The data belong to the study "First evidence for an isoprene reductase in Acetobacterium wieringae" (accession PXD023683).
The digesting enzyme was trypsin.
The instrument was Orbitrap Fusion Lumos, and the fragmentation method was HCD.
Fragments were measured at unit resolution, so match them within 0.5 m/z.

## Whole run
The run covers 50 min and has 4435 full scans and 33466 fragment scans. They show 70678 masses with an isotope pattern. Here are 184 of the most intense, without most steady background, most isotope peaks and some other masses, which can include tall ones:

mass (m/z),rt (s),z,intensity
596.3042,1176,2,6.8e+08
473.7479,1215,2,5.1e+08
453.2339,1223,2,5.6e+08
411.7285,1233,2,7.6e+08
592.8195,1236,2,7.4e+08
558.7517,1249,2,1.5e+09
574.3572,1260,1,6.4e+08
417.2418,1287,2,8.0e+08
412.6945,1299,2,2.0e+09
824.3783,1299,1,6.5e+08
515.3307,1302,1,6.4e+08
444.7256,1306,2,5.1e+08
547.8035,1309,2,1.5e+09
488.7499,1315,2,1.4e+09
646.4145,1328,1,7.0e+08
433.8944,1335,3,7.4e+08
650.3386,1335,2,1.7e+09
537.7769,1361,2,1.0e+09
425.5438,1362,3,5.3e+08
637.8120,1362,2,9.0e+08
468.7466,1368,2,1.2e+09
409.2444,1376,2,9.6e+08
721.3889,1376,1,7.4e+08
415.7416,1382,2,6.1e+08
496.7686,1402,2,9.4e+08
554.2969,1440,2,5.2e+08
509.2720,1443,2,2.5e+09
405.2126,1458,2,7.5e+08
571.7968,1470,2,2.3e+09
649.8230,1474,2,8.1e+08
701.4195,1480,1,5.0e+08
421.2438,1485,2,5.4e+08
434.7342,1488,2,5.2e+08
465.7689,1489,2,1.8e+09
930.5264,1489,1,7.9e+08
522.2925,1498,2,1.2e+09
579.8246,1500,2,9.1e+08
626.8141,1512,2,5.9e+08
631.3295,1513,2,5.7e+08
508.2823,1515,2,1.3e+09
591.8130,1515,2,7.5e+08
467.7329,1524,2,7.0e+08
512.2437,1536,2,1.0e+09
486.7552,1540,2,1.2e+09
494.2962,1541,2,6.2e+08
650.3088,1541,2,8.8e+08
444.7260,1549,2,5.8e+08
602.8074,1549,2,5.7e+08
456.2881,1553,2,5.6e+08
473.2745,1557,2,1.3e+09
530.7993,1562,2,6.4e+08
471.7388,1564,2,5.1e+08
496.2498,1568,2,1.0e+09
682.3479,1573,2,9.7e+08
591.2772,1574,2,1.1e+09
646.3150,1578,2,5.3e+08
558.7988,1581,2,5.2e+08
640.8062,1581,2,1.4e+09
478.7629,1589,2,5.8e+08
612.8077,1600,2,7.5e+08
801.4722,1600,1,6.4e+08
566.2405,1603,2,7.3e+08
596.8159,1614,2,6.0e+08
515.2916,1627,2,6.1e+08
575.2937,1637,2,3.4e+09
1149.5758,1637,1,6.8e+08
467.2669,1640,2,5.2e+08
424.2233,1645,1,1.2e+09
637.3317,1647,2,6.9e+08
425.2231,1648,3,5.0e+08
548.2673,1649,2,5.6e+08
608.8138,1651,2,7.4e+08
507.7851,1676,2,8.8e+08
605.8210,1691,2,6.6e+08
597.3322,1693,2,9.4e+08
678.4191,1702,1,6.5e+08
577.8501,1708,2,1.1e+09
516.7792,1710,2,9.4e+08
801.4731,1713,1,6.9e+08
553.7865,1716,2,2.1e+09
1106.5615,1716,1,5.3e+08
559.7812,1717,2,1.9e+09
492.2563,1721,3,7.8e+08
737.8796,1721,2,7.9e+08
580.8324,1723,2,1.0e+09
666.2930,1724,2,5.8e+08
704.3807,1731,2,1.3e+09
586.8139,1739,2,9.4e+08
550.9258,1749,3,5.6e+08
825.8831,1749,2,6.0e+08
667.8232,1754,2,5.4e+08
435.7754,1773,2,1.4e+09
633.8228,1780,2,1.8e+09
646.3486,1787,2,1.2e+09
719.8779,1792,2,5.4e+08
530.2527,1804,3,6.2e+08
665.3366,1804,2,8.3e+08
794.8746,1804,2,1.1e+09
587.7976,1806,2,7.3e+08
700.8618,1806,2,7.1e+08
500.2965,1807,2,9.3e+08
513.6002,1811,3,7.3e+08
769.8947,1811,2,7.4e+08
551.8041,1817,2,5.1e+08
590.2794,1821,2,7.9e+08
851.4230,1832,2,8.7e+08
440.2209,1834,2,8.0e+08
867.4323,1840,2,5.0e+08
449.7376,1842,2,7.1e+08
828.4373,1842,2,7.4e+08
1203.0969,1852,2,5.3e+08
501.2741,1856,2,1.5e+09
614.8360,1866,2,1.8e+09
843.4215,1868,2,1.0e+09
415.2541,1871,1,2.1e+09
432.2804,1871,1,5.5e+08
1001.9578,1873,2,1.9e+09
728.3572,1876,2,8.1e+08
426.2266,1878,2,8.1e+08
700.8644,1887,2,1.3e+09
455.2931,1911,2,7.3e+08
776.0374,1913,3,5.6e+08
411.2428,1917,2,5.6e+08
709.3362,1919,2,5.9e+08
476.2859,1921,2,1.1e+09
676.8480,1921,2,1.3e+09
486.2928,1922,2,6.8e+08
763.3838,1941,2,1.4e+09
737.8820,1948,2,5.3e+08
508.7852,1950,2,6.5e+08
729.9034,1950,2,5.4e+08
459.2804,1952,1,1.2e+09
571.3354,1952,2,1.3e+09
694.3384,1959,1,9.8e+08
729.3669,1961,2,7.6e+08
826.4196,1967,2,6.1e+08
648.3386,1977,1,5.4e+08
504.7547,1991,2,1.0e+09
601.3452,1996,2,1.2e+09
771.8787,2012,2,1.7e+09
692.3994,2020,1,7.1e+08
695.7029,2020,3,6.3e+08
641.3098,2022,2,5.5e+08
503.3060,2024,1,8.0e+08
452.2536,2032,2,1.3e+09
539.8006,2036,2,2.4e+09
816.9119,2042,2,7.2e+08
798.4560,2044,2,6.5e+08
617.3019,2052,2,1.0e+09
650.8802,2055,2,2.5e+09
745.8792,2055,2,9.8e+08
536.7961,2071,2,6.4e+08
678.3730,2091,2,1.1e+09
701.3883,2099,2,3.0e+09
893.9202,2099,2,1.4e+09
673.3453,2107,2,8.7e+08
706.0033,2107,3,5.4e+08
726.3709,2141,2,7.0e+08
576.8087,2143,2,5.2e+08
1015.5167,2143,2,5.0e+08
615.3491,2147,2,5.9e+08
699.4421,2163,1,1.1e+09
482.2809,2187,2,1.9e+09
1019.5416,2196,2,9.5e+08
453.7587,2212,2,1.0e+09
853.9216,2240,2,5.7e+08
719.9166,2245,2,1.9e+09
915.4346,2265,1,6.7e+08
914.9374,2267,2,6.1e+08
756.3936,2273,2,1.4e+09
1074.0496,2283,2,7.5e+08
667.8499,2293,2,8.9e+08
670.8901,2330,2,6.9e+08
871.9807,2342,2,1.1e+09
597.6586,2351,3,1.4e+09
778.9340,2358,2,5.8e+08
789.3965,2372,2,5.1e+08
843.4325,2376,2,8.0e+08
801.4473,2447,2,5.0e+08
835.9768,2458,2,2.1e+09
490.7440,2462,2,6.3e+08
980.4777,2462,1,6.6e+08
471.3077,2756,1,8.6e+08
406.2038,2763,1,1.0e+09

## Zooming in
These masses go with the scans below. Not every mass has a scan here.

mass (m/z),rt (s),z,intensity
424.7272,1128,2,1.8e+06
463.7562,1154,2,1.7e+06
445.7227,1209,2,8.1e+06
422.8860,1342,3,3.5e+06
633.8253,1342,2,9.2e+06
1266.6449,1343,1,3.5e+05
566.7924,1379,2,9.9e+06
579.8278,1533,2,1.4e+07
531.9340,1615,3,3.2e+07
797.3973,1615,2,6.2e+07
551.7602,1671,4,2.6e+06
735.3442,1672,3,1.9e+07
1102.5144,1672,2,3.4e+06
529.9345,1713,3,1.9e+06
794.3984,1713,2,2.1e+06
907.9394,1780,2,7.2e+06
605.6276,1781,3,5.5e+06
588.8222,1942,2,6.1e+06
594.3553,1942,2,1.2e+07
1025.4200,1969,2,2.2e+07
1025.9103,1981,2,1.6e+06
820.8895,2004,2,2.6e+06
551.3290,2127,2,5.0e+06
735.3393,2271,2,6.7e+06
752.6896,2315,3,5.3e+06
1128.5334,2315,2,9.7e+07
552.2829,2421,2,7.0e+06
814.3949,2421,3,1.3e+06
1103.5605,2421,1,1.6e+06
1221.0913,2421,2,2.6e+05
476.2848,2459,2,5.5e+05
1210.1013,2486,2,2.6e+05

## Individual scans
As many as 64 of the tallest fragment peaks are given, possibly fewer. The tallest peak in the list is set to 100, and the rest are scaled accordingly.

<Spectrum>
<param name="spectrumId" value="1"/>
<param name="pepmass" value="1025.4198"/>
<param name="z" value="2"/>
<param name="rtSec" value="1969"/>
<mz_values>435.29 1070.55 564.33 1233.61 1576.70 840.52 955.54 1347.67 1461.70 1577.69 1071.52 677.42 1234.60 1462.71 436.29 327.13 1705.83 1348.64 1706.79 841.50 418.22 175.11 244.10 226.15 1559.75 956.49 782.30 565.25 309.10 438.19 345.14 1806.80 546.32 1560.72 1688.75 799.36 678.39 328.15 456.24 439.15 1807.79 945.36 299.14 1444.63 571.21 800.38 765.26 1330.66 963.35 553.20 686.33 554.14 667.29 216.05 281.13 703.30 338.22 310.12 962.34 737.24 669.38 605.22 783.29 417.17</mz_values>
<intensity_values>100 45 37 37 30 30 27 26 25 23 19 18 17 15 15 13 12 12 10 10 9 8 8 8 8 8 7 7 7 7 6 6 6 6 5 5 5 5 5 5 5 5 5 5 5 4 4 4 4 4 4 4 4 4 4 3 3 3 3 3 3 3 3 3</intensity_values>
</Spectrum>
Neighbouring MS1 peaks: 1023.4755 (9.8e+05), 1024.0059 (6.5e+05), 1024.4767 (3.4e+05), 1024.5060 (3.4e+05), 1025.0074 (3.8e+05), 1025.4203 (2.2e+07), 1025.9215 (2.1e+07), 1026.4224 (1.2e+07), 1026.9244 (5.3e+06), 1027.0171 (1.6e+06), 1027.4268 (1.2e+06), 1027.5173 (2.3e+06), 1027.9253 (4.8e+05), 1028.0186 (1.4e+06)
Sequence: ENTEDNNYDDYLEPYR - confident
Ions assigned: 175.11 [y1 +R]; 338.22 [y2 +Y]; 435.29 [y3 +P]; 564.33 [y4 +E]; 677.42 [y5 +L]; 840.52 [y6 +Y]; 955.54 [y7 +D]; 1070.55 [y8 +D]; 1233.61 [y9 +Y]; 1347.67 [y10 +N]; 1461.70 [y11 +N]; 1576.70 [y12 +D]; 1705.83 [y13 +E]; 1806.80 [y14 +T]; 244.10 [b2 +EN]; 345.14 [b3 +T]; 703.30 [b6 +EDN]; 418.22 [y3-NH3]; 546.32 [y4-H2O]; 1330.66 [y10-NH3]; 1444.63 [y11-NH3]; 1559.75 [y12-NH3]; 1688.75 [y13-NH3]; 226.15 [b2-H2O]; 327.13 [b3-H2O]; 456.24 [b4-H2O]; 571.21 [b5-H2O]; 686.33 [b6-NH3]; 799.36 [b7-H2O]; 962.34 [b8-H2O]; 963.35 [b8-NH3]; 216.05 [a2]; 436.29 [y3 M+1]; 565.25 [y4 M+1]; 678.39 [y5 M+1]; 841.50 [y6 M+1]; 956.49 [y7 M+1]; 1071.52 [y8 M+1]; 1234.60 [y9 M+1]; 1348.64 [y10 M+1]; 1462.71 [y11 M+1]; 1560.72 [y12-NH3 M+1]; 1577.69 [y12 M+1]; 1706.79 [y13 M+1]; 1807.79 [y14 M+1]

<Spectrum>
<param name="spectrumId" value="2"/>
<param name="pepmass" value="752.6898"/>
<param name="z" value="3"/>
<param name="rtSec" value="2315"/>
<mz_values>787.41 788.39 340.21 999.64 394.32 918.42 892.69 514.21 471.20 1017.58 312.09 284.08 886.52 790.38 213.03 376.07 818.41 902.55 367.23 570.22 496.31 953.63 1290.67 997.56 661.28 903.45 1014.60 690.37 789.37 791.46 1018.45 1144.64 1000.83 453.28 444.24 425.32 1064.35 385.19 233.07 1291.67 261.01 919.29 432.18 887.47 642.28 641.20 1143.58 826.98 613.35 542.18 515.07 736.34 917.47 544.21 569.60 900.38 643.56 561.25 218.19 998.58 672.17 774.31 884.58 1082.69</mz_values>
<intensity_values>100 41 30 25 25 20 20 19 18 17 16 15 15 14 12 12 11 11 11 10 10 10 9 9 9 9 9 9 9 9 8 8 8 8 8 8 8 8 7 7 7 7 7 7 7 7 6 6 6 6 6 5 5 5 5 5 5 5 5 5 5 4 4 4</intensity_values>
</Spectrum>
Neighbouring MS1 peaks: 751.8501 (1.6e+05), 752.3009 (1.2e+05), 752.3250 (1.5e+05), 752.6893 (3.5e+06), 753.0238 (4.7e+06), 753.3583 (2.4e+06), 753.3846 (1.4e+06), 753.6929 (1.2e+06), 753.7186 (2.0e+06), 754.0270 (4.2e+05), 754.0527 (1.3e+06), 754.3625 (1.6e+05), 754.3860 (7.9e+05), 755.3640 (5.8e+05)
Sequence: [Gln->pyro-Glu]-QEVLPDATEFEQVPEEDVAK - confident
Ions assigned: 218.19 [y2 +AK]; 432.18 [y4 +DV]; 561.25 [y5 +E]; 690.37 [y6 +E]; 787.41 [y7 +P]; 394.32 [y7++]; 886.52 [y8 +V]; 1014.60 [y9 +Q]; 1143.58 [y10 +E]; 1290.67 [y11 +F]; 902.55 [y16++]; 340.21 [b3 +[Gln->pyro-Glu]-QEV]; 453.28 [b4 +L]; 736.34 [b7 +PDA]; 544.21 [y5-NH3]; 997.56 [y9-NH3]; 999.64 [y18-H2O++]; 213.03 [a2]; 312.09 [a3]; 425.32 [a4]; 788.39 [y7 M+1]; 887.47 [y8 M+1]; 998.58 [y9-NH3 M+1]; 1291.67 [y11 M+1]

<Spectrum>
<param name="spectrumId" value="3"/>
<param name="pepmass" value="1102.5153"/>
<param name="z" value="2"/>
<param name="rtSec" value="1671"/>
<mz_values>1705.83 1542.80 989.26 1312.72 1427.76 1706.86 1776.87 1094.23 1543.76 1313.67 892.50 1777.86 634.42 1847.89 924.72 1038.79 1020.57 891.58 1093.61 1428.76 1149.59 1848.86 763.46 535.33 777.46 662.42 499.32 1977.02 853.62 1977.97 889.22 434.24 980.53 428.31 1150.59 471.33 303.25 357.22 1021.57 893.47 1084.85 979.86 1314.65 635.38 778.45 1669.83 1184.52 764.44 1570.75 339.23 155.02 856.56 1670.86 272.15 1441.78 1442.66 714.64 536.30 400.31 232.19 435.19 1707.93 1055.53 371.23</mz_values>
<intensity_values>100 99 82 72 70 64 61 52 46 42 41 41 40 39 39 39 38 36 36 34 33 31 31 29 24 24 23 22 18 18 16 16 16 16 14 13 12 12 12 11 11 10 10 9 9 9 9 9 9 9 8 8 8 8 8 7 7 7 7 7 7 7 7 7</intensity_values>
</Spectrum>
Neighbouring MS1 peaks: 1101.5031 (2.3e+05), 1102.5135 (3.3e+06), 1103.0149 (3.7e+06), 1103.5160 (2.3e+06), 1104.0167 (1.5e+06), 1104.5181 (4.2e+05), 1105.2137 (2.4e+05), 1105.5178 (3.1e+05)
Sequence: KVEAAYDDYEEKEVTMAGR - confident
Ions assigned: 232.19 [y2 +GR]; 303.25 [y3 +A]; 434.24 [y4 +M]; 535.33 [y5 +T]; 634.42 [y6 +V]; 763.46 [y7 +E]; 891.58 [y8 +K]; 1020.57 [y9 +E]; 1149.59 [y10 +E]; 1312.72 [y11 +Y]; 1427.76 [y12 +D]; 714.64 [y12++]; 1542.80 [y13 +D]; 1705.83 [y14 +Y]; 853.62 [y14++]; 1776.87 [y15 +A]; 889.22 [y15++]; 1847.89 [y16 +A]; 924.72 [y16++]; 1977.02 [y17 +E]; 989.26 [y17++]; 1038.79 [y18++ +V]; 357.22 [b3 +KVE]; 428.31 [b4 +A]; 499.32 [b5 +A]; 662.42 [b6 +Y]; 777.46 [b7 +D]; 892.50 [b8 +D]; 1055.53 [b9 +Y]; 1184.52 [b10 +E]; 1441.78 [b12 +EK]; 1570.75 [b13 +E]; 1669.83 [b14 +V]; 339.23 [b3-H2O]; 400.31 [a4]; 471.33 [a5]; 1093.61 [p-H2O++]; 536.30 [y5 M+1]; 635.38 [y6 M+1]; 764.44 [y7 M+1]; 778.45 [b7 M+1]; 893.47 [b8 M+1]; 1021.57 [y9 M+1]; 1150.59 [y10 M+1]; 1428.76 [y12 M+1]; 1442.66 [b12 M+1]; 1543.76 [y13 M+1]; 1670.86 [b14 M+1]; 1706.86 [y14 M+1]; 1777.86 [y15 M+1]; 1848.86 [y16 M+1]; 1977.97 [y17 M+1]

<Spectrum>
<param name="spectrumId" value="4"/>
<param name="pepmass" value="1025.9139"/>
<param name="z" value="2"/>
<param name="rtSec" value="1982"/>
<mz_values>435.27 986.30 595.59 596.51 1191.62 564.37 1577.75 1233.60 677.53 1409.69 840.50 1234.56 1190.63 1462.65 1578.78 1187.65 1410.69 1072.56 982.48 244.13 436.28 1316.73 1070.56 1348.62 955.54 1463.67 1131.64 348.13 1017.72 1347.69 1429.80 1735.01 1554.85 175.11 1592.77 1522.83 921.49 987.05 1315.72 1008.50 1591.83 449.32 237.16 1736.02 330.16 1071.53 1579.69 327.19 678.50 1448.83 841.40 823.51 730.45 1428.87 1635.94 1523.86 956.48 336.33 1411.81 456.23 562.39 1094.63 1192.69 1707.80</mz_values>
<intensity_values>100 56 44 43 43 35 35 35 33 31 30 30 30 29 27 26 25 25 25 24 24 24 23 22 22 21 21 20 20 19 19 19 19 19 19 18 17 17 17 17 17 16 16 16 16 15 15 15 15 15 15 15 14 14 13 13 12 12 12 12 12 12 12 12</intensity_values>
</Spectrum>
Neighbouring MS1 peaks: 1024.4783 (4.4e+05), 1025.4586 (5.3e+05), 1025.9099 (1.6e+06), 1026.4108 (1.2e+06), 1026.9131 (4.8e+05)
Against scan 1, the neutral mass is about 0.99 Da heavier. The peaks in common include scan 1's y1, y3, y4, y5, y6, y7, y8 and y9.
Sequence: ENTEDNN[Deamidated]YDDYLEPYR - leaning or ENTEDN[Deamidated]NYDDYLEPYR - doubtful
Too few site-determining ions to place the modification firmly.
Ions assigned for the leading candidate: 175.11 [y1 +R]; 435.27 [y3 +PY]; 564.37 [y4 +E]; 677.53 [y5 +L]; 840.50 [y6 +Y]; 955.54 [y7 +D]; 1070.56 [y8 +D]; 1233.60 [y9 +Y]; 1348.62 [y10 +N[Deamidated]]; 1462.65 [y11 +N]; 1577.75 [y12 +D]; 244.13 [b2 +EN]; 823.51 [y6-NH3]; 327.19 [b3-H2O]; 456.23 [b4-H2O]; 436.28 [y3 M+1]; 678.50 [y5 M+1]; 841.40 [y6 M+1]; 956.48 [y7 M+1]; 1071.53 [y8 M+1]; 1234.56 [y9 M+1]; 1463.67 [y11 M+1]; 1578.78 [y12 M+1]

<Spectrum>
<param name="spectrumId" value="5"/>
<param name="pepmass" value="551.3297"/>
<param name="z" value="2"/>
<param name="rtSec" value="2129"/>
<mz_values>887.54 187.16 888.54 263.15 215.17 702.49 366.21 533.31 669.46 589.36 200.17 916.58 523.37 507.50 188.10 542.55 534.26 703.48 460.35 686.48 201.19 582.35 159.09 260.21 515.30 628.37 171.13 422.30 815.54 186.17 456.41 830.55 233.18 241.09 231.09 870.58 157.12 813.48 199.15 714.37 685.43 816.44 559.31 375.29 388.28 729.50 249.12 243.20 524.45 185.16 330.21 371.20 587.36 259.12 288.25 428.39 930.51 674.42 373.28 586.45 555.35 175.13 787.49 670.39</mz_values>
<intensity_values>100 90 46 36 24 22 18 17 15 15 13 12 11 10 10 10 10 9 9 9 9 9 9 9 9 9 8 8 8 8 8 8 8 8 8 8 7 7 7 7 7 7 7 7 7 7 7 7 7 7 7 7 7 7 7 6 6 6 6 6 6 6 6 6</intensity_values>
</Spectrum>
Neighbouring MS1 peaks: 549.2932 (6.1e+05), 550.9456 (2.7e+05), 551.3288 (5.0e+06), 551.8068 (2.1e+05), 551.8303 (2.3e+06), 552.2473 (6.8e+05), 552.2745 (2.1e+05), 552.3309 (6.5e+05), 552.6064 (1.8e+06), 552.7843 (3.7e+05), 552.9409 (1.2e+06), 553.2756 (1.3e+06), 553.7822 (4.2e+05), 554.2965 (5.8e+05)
Sequence: TLGQIESIIK - confident
Ions assigned: 260.21 [y2 +IK]; 373.28 [y3 +I]; 460.35 [y4 +S]; 589.36 [y5 +E]; 702.49 [y6 +I]; 830.55 [y7 +Q]; 887.54 [y8 +G]; 215.17 [b2 +TL]; 729.50 [b7]; 243.20 [y2-NH3]; 685.43 [y6-NH3]; 813.48 [y7-NH3]; 870.58 [y8-NH3]; 187.16 [a2]; 542.55 [p-H2O++]; 703.48 [y6 M+1]; 888.54 [y8 M+1]

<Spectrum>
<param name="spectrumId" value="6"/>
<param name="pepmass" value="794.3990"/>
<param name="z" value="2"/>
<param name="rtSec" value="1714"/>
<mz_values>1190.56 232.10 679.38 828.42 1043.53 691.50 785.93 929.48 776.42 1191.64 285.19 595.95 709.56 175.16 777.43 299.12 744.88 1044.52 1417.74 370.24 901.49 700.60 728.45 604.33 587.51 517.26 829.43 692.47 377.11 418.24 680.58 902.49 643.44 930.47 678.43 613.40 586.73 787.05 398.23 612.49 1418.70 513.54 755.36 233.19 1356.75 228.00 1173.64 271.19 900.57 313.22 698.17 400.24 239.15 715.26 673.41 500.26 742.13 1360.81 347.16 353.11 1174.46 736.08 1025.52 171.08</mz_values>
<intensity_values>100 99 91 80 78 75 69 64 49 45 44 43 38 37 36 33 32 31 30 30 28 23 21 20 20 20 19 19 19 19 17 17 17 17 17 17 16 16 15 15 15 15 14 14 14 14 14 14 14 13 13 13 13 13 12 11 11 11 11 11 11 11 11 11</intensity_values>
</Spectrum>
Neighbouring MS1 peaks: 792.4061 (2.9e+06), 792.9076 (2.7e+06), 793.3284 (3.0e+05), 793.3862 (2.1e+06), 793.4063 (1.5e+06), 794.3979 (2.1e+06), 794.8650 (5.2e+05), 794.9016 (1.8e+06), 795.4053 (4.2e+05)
Sequence: VAGGIFNTHSSVADGR - confident
Ions assigned: 175.16 [y1 +R]; 232.10 [y2 +G]; 347.16 [y3 +D]; 418.24 [y4 +A]; 517.26 [y5 +V]; 604.33 [y6 +S]; 691.50 [y7 +S]; 828.42 [y8 +H]; 929.48 [y9 +T]; 1043.53 [y10 +N]; 1190.56 [y11 +F]; 595.95 [y11++]; 1360.81 [y13 +GI]; 1417.74 [y14 +G]; 709.56 [y14++]; 744.88 [y15++ +A]; 171.08 [b2 +VA]; 285.19 [b4 +GG]; 398.23 [b5 +I]; 1356.75 [b14]; 400.24 [y4-H2O]; 500.26 [y5-NH3]; 673.41 [y7-H2O]; 1025.52 [y10-H2O]; 736.08 [y15-H2O++]; 370.24 [a5]; 692.47 [y7 M+1]; 829.43 [y8 M+1]; 930.47 [y9 M+1]; 1044.52 [y10 M+1]; 1191.64 [y11 M+1]; 1418.70 [y14 M+1]

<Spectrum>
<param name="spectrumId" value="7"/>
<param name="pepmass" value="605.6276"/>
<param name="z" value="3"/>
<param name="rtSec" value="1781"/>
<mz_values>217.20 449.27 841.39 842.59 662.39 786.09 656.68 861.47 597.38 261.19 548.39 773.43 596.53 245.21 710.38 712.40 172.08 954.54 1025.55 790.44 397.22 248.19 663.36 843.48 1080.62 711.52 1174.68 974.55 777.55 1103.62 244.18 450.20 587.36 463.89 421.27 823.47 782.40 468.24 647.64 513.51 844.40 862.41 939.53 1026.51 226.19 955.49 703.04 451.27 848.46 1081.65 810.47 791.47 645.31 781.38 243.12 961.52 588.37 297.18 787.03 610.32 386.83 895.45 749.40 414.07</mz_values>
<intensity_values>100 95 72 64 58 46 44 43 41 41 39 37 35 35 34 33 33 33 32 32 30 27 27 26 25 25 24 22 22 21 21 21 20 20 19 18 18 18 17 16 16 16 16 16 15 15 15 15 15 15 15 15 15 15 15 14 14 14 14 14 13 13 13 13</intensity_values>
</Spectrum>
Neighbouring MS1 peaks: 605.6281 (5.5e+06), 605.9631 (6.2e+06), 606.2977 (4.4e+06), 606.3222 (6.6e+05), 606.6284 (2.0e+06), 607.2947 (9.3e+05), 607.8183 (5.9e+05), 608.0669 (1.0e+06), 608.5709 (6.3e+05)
Sequence: MLMQHAELAQNVGMNK - confident
Ions assigned: 261.19 [y2 +NK]; 449.27 [y4 +GM]; 548.39 [y5 +V]; 662.39 [y6 +N]; 790.44 [y7 +Q]; 861.47 [y8 +A]; 974.55 [y9 +L]; 1103.62 [y10 +E]; 1174.68 [y11 +A]; 656.68 [y12++ +H]; 786.09 [y14++ +MQ]; 245.21 [b2 +ML]; 841.39 [b7]; 421.27 [b7++]; 954.54 [b8 +L]; 1025.55 [b9 +A]; 513.51 [b9++]; 244.18 [y2-NH3]; 645.31 [y6-NH3]; 773.43 [y7-NH3]; 823.47 [b7-H2O]; 217.20 [a2]; 712.40 [b6 or b13++]; 450.20 [y4 M+1]; 663.36 [y6 M+1]; 791.47 [y7 M+1]; 862.41 [y8 M+1]; 955.49 [b8 M+1]; 1026.51 [b9 M+1]

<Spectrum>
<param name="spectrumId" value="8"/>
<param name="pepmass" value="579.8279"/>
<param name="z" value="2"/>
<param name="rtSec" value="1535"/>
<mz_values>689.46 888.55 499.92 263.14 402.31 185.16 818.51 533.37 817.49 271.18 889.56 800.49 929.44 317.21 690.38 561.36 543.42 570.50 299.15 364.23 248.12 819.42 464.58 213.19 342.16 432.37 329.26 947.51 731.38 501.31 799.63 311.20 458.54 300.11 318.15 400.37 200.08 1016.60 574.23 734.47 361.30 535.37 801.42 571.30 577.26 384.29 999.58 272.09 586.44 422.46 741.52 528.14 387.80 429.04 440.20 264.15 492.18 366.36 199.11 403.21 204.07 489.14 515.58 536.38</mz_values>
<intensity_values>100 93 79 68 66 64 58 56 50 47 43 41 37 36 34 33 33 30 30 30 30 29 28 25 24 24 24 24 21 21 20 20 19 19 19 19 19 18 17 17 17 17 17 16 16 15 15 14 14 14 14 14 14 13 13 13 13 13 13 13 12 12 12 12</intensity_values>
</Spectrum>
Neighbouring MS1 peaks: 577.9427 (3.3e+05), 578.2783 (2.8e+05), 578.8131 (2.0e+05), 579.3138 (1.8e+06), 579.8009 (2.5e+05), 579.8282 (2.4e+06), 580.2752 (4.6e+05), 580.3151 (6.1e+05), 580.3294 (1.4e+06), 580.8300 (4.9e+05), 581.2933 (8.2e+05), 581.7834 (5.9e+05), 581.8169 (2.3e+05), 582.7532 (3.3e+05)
Sequence: AAQAQGVTAITK - confident
Ions assigned: 248.12 [y2 +TK]; 361.30 [y3 +I]; 432.37 [y4 +A]; 533.37 [y5 +T]; 689.46 [y7 +GV]; 817.49 [y8 +Q]; 888.55 [y9 +A]; 1016.60 [y10 +Q]; 271.18 [b3 +AAQ]; 342.16 [b4 +A]; 999.58 [y10-NH3]; 690.38 [y7 M+1]; 889.56 [y9 M+1]

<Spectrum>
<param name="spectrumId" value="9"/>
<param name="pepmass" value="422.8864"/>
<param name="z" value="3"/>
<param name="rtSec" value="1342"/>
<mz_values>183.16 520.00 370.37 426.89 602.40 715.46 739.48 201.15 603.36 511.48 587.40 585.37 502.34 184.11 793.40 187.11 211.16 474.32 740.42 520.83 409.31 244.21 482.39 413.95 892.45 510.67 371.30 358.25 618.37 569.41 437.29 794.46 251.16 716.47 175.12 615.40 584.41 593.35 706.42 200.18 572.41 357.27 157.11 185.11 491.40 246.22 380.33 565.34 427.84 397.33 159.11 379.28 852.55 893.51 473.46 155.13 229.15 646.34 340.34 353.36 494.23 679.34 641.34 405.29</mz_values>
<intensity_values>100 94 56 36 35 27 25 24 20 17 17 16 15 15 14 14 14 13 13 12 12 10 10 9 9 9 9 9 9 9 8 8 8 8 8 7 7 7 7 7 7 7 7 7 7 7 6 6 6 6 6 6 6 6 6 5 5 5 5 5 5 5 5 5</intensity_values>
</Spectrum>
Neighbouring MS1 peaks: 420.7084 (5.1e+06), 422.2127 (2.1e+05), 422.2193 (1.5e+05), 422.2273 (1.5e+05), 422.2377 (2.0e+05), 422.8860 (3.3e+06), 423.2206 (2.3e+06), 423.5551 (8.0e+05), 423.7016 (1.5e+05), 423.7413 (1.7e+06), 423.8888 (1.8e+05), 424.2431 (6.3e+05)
Sequence: EVGELHQNNVK - confident
Ions assigned: 246.22 [y2 +VK]; 474.32 [y4 +NN]; 602.40 [y5 +Q]; 739.48 [y6 +H]; 370.37 [y6++]; 852.55 [y7 +L]; 426.89 [y7++]; 491.40 [y8++ +E]; 520.00 [y9++ +G]; 569.41 [y10++ +V]; 229.15 [b2 +EV]; 793.40 [b7]; 511.48 [b9++ +NN]; 585.37 [y5-NH3]; 482.39 [y8-H2O++]; 211.16 [b2-H2O]; 502.34 [b9-H2O++]; 201.15 [a2]; 740.42 [y6 M+1]; 794.46 [b7 M+1]

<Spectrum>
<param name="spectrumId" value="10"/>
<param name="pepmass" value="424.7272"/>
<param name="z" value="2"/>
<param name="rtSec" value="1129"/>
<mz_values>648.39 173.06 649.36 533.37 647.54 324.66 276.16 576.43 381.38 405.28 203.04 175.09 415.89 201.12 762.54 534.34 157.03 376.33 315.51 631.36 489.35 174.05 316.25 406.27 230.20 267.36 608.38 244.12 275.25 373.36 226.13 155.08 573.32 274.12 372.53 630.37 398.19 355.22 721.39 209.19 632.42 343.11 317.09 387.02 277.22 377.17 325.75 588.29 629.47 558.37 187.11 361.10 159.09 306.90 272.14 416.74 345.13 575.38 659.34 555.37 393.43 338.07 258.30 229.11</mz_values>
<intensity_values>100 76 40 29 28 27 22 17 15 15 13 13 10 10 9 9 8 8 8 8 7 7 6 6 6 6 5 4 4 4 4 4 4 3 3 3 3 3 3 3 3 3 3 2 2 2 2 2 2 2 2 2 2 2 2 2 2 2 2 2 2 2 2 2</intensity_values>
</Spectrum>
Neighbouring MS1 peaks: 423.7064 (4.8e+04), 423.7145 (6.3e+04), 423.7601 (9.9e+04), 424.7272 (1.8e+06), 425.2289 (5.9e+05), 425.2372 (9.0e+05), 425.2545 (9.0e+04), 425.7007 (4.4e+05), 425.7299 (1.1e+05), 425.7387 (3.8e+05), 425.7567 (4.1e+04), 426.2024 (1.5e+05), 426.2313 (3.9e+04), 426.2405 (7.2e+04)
Sequence: SIDKETR - confident
Ions assigned: 175.09 [y1 +R]; 276.16 [y2 +T]; 405.28 [y3 +E]; 533.37 [y4 +K]; 648.39 [y5 +D]; 324.66 [y5++]; 381.38 [y6++ +I]; 201.12 [b2 +SI]; 316.25 [b3 +D]; 573.32 [b5 +KE]; 630.37 [y5-H2O]; 631.36 [y5-NH3]; 173.06 [a2]; 415.89 [p-H2O++]; 534.34 [y4 M+1]; 632.42 [y5-NH3 M+1]; 649.36 [y5 M+1]

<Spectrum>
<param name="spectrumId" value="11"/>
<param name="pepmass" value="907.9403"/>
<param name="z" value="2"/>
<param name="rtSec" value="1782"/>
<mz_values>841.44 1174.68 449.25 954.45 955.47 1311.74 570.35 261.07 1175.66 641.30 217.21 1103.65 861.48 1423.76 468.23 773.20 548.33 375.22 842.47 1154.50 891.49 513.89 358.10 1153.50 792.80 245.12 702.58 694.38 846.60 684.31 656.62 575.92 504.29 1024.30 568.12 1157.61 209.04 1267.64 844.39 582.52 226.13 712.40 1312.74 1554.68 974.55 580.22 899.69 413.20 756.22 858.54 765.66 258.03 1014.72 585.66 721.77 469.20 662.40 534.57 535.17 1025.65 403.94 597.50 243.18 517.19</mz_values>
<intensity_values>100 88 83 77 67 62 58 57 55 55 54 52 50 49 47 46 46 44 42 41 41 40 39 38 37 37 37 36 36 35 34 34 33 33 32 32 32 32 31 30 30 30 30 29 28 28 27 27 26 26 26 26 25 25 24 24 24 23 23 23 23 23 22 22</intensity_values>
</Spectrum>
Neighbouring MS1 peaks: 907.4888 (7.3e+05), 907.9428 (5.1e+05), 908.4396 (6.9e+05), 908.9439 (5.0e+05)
Same neutral mass as scan 7, in a different charge state and at about the same time. Recurring here: that scan's y4, y5, y6, y8, y9, y10, y11 and y12++.
Sequence: MLMQHAELAQNVGMNK - confident
Ions assigned: 261.07 [y2 +NK]; 449.25 [y4 +GM]; 548.33 [y5 +V]; 662.40 [y6 +N]; 861.48 [y8 +AQ]; 974.55 [y9 +L]; 1103.65 [y10 +E]; 1174.68 [y11 +A]; 1311.74 [y12 +H]; 656.62 [y12++]; 245.12 [b2 +ML]; 504.29 [b4 +MQ]; 641.30 [b5 +H]; 712.40 [b6 +A]; 841.44 [b7 +E]; 954.45 [b8 +L]; 1025.65 [b9 +A]; 1153.50 [b10 +Q]; 1267.64 [b11 +N]; 1423.76 [b13 +VG]; 1554.68 [b14 +M]; 243.18 [y2-H2O]; 694.38 [b6-H2O]; 217.21 [a2]; 842.47 [b7 M+1]; 1175.66 [y11 M+1]; 1312.74 [y12 M+1]

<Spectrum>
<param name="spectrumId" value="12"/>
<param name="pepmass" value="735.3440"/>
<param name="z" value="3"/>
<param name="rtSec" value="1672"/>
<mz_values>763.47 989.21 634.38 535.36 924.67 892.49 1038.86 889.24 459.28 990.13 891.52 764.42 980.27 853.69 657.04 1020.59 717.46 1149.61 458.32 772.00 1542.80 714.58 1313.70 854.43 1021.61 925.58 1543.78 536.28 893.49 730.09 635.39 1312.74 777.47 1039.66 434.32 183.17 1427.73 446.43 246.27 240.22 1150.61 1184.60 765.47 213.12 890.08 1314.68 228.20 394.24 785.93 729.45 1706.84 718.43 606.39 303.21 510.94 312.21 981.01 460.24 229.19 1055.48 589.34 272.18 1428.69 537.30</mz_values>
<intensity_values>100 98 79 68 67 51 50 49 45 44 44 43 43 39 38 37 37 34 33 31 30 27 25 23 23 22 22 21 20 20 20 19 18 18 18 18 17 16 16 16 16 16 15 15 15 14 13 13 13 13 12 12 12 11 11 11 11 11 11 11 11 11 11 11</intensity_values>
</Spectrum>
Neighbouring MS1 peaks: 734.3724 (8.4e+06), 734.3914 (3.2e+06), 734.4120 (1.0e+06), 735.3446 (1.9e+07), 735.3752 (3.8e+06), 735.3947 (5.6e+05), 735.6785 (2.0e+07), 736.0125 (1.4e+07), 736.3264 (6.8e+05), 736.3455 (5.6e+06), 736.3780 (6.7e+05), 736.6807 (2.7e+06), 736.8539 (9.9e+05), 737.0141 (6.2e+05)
Same neutral mass as scan 3, in a different charge state and at about the same time. The peaks in common include that scan's y12, y12++, y13, y14++, y15++, y16++, y17++ and y18++.
Sequence: KVEAAYDDYEEKEVTMAGR - confident
Ions assigned: 303.21 [y3 +AGR]; 434.32 [y4 +M]; 535.36 [y5 +T]; 634.38 [y6 +V]; 763.47 [y7 +E]; 891.52 [y8 +K]; 446.43 [y8++]; 1020.59 [y9 +E]; 510.94 [y9++]; 1149.61 [y10 +E]; 1312.74 [y11 +Y]; 657.04 [y11++]; 1427.73 [y12 +D]; 714.58 [y12++]; 1542.80 [y13 +D]; 772.00 [y13++]; 853.69 [y14++ +Y]; 889.24 [y15++ +A]; 924.67 [y16++ +A]; 989.21 [y17++ +E]; 1038.86 [y18++ +V]; 228.20 [b2 +KV]; 777.47 [b7]; 892.49 [b8 +D]; 1055.48 [b9 +Y]; 1184.60 [b10 +E]; 1313.70 [b11 +E]; 785.93 [b13++ +KE]; 729.45 [p-H2O+++]; 536.28 [y5 M+1]; 635.39 [y6 M+1]; 764.42 [y7 M+1]; 893.49 [b8 M+1]; 1021.61 [y9 M+1]; 1150.61 [y10 M+1]; 1314.68 [b11 M+1]; 1428.69 [y12 M+1]; 1543.78 [y13 M+1]

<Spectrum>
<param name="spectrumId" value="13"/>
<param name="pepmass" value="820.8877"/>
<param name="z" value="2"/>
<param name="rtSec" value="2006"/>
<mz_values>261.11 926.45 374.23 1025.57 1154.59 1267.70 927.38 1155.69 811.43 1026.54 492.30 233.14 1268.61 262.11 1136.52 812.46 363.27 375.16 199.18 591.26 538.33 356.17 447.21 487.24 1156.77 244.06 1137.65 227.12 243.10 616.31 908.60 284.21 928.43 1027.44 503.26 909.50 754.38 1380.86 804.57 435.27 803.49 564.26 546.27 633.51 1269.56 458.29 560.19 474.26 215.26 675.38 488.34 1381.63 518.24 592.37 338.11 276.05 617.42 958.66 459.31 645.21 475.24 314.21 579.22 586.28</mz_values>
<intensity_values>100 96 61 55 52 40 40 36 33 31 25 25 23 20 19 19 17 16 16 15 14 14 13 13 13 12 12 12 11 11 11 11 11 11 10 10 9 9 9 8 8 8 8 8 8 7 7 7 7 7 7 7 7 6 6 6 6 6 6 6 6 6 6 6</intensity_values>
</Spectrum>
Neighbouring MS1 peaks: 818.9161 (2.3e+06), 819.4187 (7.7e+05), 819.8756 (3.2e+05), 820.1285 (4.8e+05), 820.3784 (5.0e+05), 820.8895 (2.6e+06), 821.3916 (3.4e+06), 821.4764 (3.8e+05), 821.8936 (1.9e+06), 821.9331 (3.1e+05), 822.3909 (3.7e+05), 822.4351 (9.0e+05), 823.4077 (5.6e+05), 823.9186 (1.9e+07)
Sequence: MEIIEVN[Deamidated]GYVESEK - fairly confident
Ions assigned: 363.27 [y3 +SEK]; 492.30 [y4 +E]; 591.26 [y5 +V]; 754.38 [y6 +Y]; 811.43 [y7 +G]; 926.45 [y8 +N[Deamidated]]; 1025.57 [y9 +V]; 1154.59 [y10 +E]; 1267.70 [y11 +I]; 1380.86 [y12 +I]; 261.11 [b2 +ME]; 374.23 [b3 +I]; 487.24 [b4 +I]; 616.31 [b5 +E]; 474.26 [y4-H2O]; 1136.52 [y10-H2O]; 243.10 [b2-H2O]; 356.17 [b3-H2O]; 233.14 [a2]; 375.16 [b3 M+1]; 592.37 [y5 M+1]; 617.42 [b5 M+1]; 927.38 [y8 M+1]; 1026.54 [y9 M+1]; 1137.65 [y10-H2O M+1]; 1155.69 [y10 M+1]; 1268.61 [y11 M+1]

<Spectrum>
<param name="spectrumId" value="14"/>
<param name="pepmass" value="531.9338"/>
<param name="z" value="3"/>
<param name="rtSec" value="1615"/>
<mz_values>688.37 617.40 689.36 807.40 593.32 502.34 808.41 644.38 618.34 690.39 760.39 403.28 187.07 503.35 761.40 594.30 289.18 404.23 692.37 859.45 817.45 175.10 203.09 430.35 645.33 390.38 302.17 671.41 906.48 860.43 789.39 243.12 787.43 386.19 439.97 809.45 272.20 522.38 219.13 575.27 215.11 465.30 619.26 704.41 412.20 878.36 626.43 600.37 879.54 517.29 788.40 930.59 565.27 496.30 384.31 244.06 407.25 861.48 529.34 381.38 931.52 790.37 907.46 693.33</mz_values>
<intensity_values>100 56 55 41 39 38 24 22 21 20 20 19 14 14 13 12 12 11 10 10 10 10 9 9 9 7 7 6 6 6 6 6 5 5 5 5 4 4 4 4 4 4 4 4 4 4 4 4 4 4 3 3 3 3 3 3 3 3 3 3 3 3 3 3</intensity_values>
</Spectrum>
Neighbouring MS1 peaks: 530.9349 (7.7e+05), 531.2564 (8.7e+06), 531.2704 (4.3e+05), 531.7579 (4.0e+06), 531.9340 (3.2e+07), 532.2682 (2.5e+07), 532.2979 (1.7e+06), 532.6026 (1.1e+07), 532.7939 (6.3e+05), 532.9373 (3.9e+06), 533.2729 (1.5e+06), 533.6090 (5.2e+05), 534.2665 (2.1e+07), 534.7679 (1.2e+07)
Sequence: TIKDADYVADVNNR - confident
Ions assigned: 175.10 [y1 +R]; 289.18 [y2 +N]; 403.28 [y3 +N]; 502.34 [y4 +V]; 617.40 [y5 +D]; 688.37 [y6 +A]; 787.43 [y7 +V]; 215.11 [b2 +TI]; 529.34 [b5 +KDA]; 644.38 [b6 +D]; 807.40 [b7 +Y]; 906.48 [b8 +V]; 272.20 [y2-NH3]; 789.39 [b7-H2O]; 430.35 [a4]; 503.35 [y4 M+1]; 618.34 [y5 M+1]; 645.33 [b6 M+1]; 689.36 [y6 M+1]; 808.41 [b7 M+1]; 907.46 [b8 M+1]

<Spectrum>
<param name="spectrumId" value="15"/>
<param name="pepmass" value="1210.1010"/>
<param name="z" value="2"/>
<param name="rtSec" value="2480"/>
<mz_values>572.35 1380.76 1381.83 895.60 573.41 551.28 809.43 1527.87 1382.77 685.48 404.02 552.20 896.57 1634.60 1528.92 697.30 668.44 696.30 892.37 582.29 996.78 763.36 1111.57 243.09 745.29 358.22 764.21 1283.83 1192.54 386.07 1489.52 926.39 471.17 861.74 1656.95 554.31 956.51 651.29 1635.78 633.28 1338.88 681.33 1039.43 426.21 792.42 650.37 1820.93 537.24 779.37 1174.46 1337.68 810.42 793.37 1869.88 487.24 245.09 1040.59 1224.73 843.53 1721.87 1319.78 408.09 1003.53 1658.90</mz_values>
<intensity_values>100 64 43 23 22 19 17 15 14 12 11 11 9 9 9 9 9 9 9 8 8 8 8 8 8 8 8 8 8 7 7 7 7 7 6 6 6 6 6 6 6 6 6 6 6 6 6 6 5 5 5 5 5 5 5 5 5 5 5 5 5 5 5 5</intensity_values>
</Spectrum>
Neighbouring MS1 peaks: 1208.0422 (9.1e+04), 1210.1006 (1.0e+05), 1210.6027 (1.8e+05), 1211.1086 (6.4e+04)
Sequence: ELLDEYEFPGDDTPIIPGSALK - confident
Ions assigned: 572.35 [y6]; 685.48 [y7 +I]; 895.60 [y9 +PI]; 996.78 [y10 +T]; 1111.57 [y11 +D]; 1283.83 [y13 +GD]; 1380.76 [y14 +P]; 1527.87 [y15 +F]; 1656.95 [y16 +E]; 471.17 [b4]; 763.36 [b6 +EY]; 892.37 [b7 +E]; 1039.43 [b8 +F]; 554.31 [y6-H2O]; 668.44 [y7-NH3]; 582.29 [b5-H2O]; 745.29 [b6-H2O]; 573.41 [y6 M+1]; 896.57 [y9 M+1]; 1381.83 [y14 M+1]; 1528.92 [y15 M+1]

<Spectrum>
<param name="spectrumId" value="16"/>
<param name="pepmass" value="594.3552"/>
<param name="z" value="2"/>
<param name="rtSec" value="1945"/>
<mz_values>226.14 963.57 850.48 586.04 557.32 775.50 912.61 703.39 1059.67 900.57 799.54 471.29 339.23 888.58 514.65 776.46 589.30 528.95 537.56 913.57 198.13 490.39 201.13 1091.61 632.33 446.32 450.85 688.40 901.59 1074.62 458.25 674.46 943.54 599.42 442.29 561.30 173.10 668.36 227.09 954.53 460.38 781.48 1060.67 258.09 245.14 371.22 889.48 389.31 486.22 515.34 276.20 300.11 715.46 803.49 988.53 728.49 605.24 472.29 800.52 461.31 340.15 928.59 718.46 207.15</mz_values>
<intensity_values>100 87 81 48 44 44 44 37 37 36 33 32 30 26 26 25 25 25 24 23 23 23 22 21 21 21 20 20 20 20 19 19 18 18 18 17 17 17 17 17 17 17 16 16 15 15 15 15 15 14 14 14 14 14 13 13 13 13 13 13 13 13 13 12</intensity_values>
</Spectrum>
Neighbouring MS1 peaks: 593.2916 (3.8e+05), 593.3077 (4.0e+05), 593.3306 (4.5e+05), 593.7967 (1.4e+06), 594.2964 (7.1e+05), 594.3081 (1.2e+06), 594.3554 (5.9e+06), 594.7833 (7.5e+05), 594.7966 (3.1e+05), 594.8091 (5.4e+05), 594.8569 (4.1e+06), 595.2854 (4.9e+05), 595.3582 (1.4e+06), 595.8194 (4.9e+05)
Sequence: KFLAEKPELL - confident
Ions assigned: 245.14 [y2 +LL]; 471.29 [y4 +PE]; 599.42 [y5 +K]; 728.49 [y6 +E]; 799.54 [y7 +A]; 912.61 [y8 +L]; 1059.67 [y9 +F]; 276.20 [b2 +KF]; 389.31 [b3 +L]; 460.38 [b4 +A]; 589.30 [b5 +E]; 943.54 [b8 +KPE]; 781.48 [y7-H2O]; 371.22 [b3-H2O]; 442.29 [b4-H2O]; 472.29 [y4 M+1]; 800.52 [y7 M+1]; 913.57 [y8 M+1]; 1060.67 [y9 M+1]

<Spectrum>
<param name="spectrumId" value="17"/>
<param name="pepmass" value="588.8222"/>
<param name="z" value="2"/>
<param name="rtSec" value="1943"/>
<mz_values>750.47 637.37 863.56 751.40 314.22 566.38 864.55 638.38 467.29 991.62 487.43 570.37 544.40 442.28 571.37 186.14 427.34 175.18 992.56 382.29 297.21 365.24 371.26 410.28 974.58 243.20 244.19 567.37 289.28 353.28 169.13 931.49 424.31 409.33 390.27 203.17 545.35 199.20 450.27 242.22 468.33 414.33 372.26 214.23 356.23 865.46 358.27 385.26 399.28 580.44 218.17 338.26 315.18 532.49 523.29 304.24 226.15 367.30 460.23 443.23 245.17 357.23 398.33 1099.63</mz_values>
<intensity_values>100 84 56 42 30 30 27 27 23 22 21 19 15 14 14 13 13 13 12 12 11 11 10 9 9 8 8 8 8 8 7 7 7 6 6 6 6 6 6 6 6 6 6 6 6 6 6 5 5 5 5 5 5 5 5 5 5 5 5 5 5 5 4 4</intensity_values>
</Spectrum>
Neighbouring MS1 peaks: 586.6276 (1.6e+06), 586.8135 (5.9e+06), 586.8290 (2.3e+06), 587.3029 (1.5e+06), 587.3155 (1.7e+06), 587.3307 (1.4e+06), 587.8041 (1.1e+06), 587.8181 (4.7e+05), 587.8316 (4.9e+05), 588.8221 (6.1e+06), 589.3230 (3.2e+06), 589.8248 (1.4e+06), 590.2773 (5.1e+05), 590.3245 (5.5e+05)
Sequence: ANQLLAVYER - confident
Ions assigned: 175.18 [y1 +R]; 304.24 [y2 +E]; 467.29 [y3 +Y]; 566.38 [y4 +V]; 637.37 [y5 +A]; 750.47 [y6 +L]; 863.56 [y7 +L]; 991.62 [y8 +Q]; 186.14 [b2 +AN]; 314.22 [b3 +Q]; 427.34 [b4 +L]; 450.27 [y3-NH3]; 487.43 [y8-H2O++]; 544.40 [y9-H2O++]; 169.13 [b2-NH3]; 297.21 [b3-NH3]; 409.33 [b4-H2O]; 410.28 [b4-NH3]; 523.29 [b5-NH3]; 399.28 [a4]; 974.58 [y8-NH3 or a9]; 468.33 [y3 M+1]; 567.37 [y4 M+1]; 638.38 [y5 M+1]; 751.40 [y6 M+1]; 864.55 [y7 M+1]; 992.56 [y8 M+1]

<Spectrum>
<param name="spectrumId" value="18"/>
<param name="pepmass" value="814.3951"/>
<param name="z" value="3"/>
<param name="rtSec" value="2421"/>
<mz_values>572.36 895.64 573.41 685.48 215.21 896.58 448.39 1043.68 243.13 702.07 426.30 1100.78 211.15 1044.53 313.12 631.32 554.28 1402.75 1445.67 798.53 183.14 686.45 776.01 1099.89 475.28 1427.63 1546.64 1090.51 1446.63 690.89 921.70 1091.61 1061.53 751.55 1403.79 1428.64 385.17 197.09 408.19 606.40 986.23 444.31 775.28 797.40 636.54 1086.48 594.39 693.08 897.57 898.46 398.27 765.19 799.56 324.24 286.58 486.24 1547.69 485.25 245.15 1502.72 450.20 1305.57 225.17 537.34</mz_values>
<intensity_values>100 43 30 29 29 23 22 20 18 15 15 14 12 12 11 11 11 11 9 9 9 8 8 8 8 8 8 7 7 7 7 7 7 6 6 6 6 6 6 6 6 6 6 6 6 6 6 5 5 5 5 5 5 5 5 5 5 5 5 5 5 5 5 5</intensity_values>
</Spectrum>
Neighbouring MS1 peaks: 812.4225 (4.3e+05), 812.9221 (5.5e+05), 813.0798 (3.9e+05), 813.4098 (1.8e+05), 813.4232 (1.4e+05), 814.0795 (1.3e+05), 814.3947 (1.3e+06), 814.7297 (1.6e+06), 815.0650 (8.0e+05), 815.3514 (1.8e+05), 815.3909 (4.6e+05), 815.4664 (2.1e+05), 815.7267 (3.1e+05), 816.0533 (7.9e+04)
Relative to scan 15, this peptide measures about 21.98 Da heavier. Recurring here: scan 15's y6, y7 and y9. Moved by the same mass: that scan's y13 to 1305.57, y14 to 1402.75.
Sequence: ELLDEYEFPGDDTPIIPGSALK, carrying a sodium ion in place of a proton (+21.982 Da) at an undetermined site - fairly confident
Ions assigned: 475.28 [y5]; 572.36 [y6 +P]; 685.48 [y7 +I]; 798.53 [y8 +I]; 895.64 [y9 +P]; 448.39 [y9++]; 1305.57 [y13]; 1402.75 [y14 +P]; 702.07 [y14++]; 921.70 [y17++ +YEF]; 986.23 [y18++ +E]; 1043.68 [y19++ +D]; 243.13 [b2 +EL]; 1445.67 [b12]; 1546.64 [b13 +T]; 554.28 [y6-H2O]; 225.17 [b2-H2O]; 1427.63 [b12-H2O]; 215.21 [a2]; 573.41 [y6 M+1]; 686.45 [y7 M+1]; 799.56 [y8 M+1]; 896.58 [y9 M+1]; 1403.79 [y14 M+1]; 1428.64 [b12-H2O M+1]; 1446.63 [b12 M+1]; 1547.69 [b13 M+1]

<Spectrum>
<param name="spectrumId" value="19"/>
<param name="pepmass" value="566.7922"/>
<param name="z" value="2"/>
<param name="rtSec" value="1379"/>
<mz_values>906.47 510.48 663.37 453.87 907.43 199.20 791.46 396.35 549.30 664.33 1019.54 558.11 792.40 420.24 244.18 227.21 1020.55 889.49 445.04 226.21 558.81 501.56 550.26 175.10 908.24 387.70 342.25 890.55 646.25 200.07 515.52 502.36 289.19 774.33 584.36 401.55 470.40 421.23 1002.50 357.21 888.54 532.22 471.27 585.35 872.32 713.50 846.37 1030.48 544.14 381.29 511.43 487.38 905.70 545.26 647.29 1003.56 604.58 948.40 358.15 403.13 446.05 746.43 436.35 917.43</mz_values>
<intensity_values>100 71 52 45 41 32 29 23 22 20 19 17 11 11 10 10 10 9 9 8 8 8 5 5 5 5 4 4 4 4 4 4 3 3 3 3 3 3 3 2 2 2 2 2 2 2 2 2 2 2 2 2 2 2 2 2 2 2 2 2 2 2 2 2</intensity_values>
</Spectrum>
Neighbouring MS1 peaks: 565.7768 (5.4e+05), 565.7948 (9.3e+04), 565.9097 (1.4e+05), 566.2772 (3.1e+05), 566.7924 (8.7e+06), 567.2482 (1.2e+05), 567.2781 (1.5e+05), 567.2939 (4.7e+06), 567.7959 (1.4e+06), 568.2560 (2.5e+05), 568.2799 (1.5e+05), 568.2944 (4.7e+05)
Sequence: ILDKNEMNR - confident
Ions assigned: 175.10 [y1 +R]; 289.19 [y2 +N]; 420.24 [y3 +M]; 549.30 [y4 +E]; 663.37 [y5 +N]; 791.46 [y6 +K]; 396.35 [y6++]; 906.47 [y7 +D]; 453.87 [y7++]; 1019.54 [y8 +L]; 510.48 [y8++]; 227.21 [b2 +IL]; 342.25 [b3 +D]; 470.40 [b4 +K]; 584.36 [b5 +N]; 713.50 [b6 +E]; 357.21 [b6++]; 532.22 [y4-NH3]; 646.25 [y5-NH3]; 774.33 [y6-NH3]; 888.54 [y7-H2O]; 889.49 [y7-NH3]; 1002.50 [y8-NH3]; 199.20 [a2]; 558.11 [p-H2O++]; 421.23 [y3 M+1]; 550.26 [y4 M+1]; 647.29 [y5-NH3 M+1]; 664.33 [y5 M+1]; 792.40 [y6 M+1]; 890.55 [y7-NH3 M+1]; 907.43 [y7 M+1]; 1003.56 [y8-NH3 M+1]; 1020.55 [y8 M+1]

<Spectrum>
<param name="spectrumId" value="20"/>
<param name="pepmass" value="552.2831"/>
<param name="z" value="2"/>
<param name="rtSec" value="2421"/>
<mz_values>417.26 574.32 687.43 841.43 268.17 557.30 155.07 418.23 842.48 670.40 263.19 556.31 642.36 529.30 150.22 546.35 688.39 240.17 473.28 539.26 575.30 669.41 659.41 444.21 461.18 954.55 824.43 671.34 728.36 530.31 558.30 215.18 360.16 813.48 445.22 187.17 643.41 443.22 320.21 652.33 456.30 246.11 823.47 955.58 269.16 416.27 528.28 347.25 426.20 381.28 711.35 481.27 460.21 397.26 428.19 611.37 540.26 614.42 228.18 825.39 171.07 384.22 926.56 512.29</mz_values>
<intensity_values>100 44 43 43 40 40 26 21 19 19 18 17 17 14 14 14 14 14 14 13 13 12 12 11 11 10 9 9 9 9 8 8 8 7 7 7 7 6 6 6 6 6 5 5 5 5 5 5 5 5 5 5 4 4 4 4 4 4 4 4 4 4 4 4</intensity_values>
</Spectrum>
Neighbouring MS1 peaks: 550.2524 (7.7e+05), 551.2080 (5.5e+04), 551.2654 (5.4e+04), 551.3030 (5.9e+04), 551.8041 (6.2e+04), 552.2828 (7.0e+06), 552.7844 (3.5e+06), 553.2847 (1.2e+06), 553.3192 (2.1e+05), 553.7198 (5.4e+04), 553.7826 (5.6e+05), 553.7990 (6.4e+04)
Sequence: ITGGMNIPGLM - confident
Ions assigned: 150.22 [y1 +M]; 263.19 [y2 +L]; 320.21 [y3 +G]; 417.26 [y4 +P]; 530.31 [y5 +I]; 215.18 [b2 +IT]; 460.21 [b5 +GGM]; 574.32 [b6 +N]; 687.43 [b7 +I]; 841.43 [b9 +PG]; 954.55 [b10 +L]; 512.29 [y5-H2O]; 556.31 [b6-H2O]; 557.30 [b6-NH3]; 669.41 [b7-H2O]; 670.40 [b7-NH3]; 823.47 [b9-H2O]; 824.43 [b9-NH3]; 187.17 [a2]; 546.35 [a6]; 659.41 [a7]; 813.48 [a9]; 926.56 [a10]; 418.23 [y4 M+1]; 558.30 [b6-NH3 M+1]; 575.30 [b6 M+1]; 671.34 [b7-NH3 M+1]; 688.39 [b7 M+1]; 825.39 [b9-NH3 M+1]; 842.48 [b9 M+1]; 955.58 [b10 M+1]

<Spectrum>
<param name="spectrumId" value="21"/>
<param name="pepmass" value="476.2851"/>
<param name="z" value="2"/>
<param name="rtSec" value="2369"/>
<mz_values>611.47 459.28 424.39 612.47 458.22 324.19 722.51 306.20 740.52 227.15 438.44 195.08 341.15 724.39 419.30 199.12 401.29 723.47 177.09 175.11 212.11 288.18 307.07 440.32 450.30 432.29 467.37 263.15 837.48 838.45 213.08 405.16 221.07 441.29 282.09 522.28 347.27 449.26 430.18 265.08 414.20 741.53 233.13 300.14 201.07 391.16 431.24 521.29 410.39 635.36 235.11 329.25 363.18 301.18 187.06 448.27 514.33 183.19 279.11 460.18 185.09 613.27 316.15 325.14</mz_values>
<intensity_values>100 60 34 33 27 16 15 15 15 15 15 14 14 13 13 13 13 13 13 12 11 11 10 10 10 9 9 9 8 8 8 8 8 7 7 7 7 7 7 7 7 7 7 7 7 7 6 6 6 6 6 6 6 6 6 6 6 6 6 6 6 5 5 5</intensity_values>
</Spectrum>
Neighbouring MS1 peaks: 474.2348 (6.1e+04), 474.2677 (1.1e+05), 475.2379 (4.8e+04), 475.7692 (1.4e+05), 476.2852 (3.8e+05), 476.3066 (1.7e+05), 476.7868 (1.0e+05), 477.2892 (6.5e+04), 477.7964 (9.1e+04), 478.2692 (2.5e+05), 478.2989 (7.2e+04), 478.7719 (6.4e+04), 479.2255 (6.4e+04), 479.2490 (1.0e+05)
Sequence: NPEPILLR - confident
Ions assigned: 175.11 [y1 +R]; 288.18 [y2 +L]; 401.29 [y3 +L]; 514.33 [y4 +I]; 611.47 [y5 +P]; 306.20 [y5++]; 740.52 [y6 +E]; 837.48 [y7 +P]; 419.30 [y7++]; 212.11 [b2 +NP]; 341.15 [b3 +E]; 195.08 [b2-NH3]; 324.19 [b3-NH3]; 467.37 [p-H2O++]; 612.47 [y5 M+1]; 741.53 [y6 M+1]

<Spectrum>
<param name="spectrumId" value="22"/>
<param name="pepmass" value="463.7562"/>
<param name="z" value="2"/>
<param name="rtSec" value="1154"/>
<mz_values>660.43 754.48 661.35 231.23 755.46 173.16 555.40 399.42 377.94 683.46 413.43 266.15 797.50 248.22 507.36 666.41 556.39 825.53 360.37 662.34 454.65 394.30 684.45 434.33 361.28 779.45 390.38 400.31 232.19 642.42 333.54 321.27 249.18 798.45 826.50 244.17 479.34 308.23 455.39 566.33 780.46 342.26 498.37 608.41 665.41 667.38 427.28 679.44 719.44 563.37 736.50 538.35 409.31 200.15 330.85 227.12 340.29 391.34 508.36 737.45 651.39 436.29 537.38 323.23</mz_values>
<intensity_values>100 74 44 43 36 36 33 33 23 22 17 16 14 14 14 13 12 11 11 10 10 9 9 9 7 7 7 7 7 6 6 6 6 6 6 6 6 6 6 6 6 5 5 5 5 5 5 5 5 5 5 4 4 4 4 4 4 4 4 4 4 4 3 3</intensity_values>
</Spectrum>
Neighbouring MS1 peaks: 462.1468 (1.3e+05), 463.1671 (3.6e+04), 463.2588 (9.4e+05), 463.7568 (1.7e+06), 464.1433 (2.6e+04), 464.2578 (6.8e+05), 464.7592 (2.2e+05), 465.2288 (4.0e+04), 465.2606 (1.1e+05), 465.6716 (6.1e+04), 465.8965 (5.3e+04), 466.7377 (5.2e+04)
Sequence: TAAQGHITK - confident
Ions assigned: 248.22 [y2 +TK]; 361.28 [y3 +I]; 498.37 [y4 +H]; 555.40 [y5 +G]; 683.46 [y6 +Q]; 342.26 [y6++]; 754.48 [y7 +A]; 377.94 [y7++]; 825.53 [y8 +A]; 413.43 [y8++]; 173.16 [b2 +TA]; 244.17 [b3 +A]; 566.33 [b6 +QGH]; 679.44 [b7 +I]; 780.46 [b8 +T]; 231.23 [y2-NH3]; 537.38 [y5-H2O]; 665.41 [y6-H2O]; 666.41 [y6-NH3]; 736.50 [y7-H2O]; 651.39 [a7]; 454.65 [p-H2O++]; 556.39 [y5 M+1]; 667.38 [y6-NH3 M+1]; 684.45 [y6 M+1]; 755.46 [y7 M+1]; 826.50 [y8 M+1]

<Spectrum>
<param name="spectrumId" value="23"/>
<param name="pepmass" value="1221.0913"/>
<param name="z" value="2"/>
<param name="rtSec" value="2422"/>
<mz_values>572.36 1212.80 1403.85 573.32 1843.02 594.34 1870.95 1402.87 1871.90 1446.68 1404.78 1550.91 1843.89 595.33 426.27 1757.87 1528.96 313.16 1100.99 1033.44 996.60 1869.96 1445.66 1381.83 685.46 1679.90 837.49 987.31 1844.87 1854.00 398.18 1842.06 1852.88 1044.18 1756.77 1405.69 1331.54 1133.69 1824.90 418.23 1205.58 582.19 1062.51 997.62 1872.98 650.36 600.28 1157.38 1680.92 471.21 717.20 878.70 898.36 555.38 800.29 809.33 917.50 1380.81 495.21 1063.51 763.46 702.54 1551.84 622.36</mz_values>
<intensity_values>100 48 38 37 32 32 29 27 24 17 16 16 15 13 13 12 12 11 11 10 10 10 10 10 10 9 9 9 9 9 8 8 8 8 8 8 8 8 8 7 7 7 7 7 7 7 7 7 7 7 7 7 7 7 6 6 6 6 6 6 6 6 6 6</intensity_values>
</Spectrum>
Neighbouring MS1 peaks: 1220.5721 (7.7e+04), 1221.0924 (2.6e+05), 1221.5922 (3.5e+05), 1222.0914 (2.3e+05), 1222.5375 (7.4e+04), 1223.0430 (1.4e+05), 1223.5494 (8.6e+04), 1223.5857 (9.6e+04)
Sequence: ELLDEYEFPGDDTPIIPGSALK and a sodium ion in place of a proton (+21.982 Da), position not fixed by the fragments - tentative
Ions assigned: 418.23 [y4]; 572.36 [y6 +PG]; 685.46 [y7 +I]; 996.60 [y10 +TPI]; 1380.81 [y14]; 1842.06 [y17 +YE[Cation:Na]F]; 471.21 [b4]; 600.28 [b5 +E]; 763.46 [b6 +Y]; 1445.66 [b12]; 1756.77 [b15 +TPI]; 1869.96 [b16 +I]; 313.16 [y3-H2O]; 555.38 [y6-NH3]; 878.70 [y9-NH3]; 1824.90 [y17-NH3]; 582.19 [b5-H2O]; 1852.88 [b16-NH3]; 1033.44 [a8]; 573.32 [y6 M+1]; 997.62 [y10 M+1]; 1854.00 [b16-NH3 M+1]

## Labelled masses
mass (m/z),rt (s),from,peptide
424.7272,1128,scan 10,SIDKETR
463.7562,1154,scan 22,TAAQGHITK
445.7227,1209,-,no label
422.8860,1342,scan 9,EVGELHQNNVK
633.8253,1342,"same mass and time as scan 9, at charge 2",EVGELHQNNVK
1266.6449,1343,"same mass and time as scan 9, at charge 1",EVGELHQNNVK
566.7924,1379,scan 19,ILDKNEMNR
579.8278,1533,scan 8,AAQAQGVTAITK
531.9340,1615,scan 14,TIKDADYVADVNNR
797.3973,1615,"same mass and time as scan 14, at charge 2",TIKDADYVADVNNR
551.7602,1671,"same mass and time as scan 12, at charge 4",KVEAAYDDYEEKEVTMAGR
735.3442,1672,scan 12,KVEAAYDDYEEKEVTMAGR
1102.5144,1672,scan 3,KVEAAYDDYEEKEVTMAGR
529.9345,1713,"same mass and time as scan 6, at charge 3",VAGGIFNTHSSVADGR
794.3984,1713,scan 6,VAGGIFNTHSSVADGR
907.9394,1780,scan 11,MLMQHAELAQNVGMNK
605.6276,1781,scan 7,MLMQHAELAQNVGMNK
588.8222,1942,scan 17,ANQLLAVYER
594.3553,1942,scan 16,KFLAEKPELL
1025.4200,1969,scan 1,ENTEDNNYDDYLEPYR
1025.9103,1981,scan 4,ENTEDNN[Deamidated]YDDYLEPYR (site uncertain)
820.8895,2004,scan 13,MEIIEVN[Deamidated]GYVESEK
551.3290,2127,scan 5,TLGQIESIIK
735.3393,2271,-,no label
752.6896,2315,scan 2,[Gln->pyro-Glu]-QEVLPDATEFEQVPEEDVAK
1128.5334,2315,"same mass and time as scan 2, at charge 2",[Gln->pyro-Glu]-QEVLPDATEFEQVPEEDVAK
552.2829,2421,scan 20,ITGGMNIPGLM
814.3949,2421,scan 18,ELLDEYEFPGDDTPIIPGSALK + a sodium ion in place of a proton (+21.982 Da) (site open)
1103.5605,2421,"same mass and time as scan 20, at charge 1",ITGGMNIPGLM
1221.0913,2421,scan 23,"ELLDEYEFPGDDTPIIPGSALK, carrying a sodium ion in place of a proton (+21.982 Da) at an undetermined site (only a guess)"
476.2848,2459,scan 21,NPEPILLR
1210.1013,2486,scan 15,ELLDEYEFPGDDTPIIPGSALK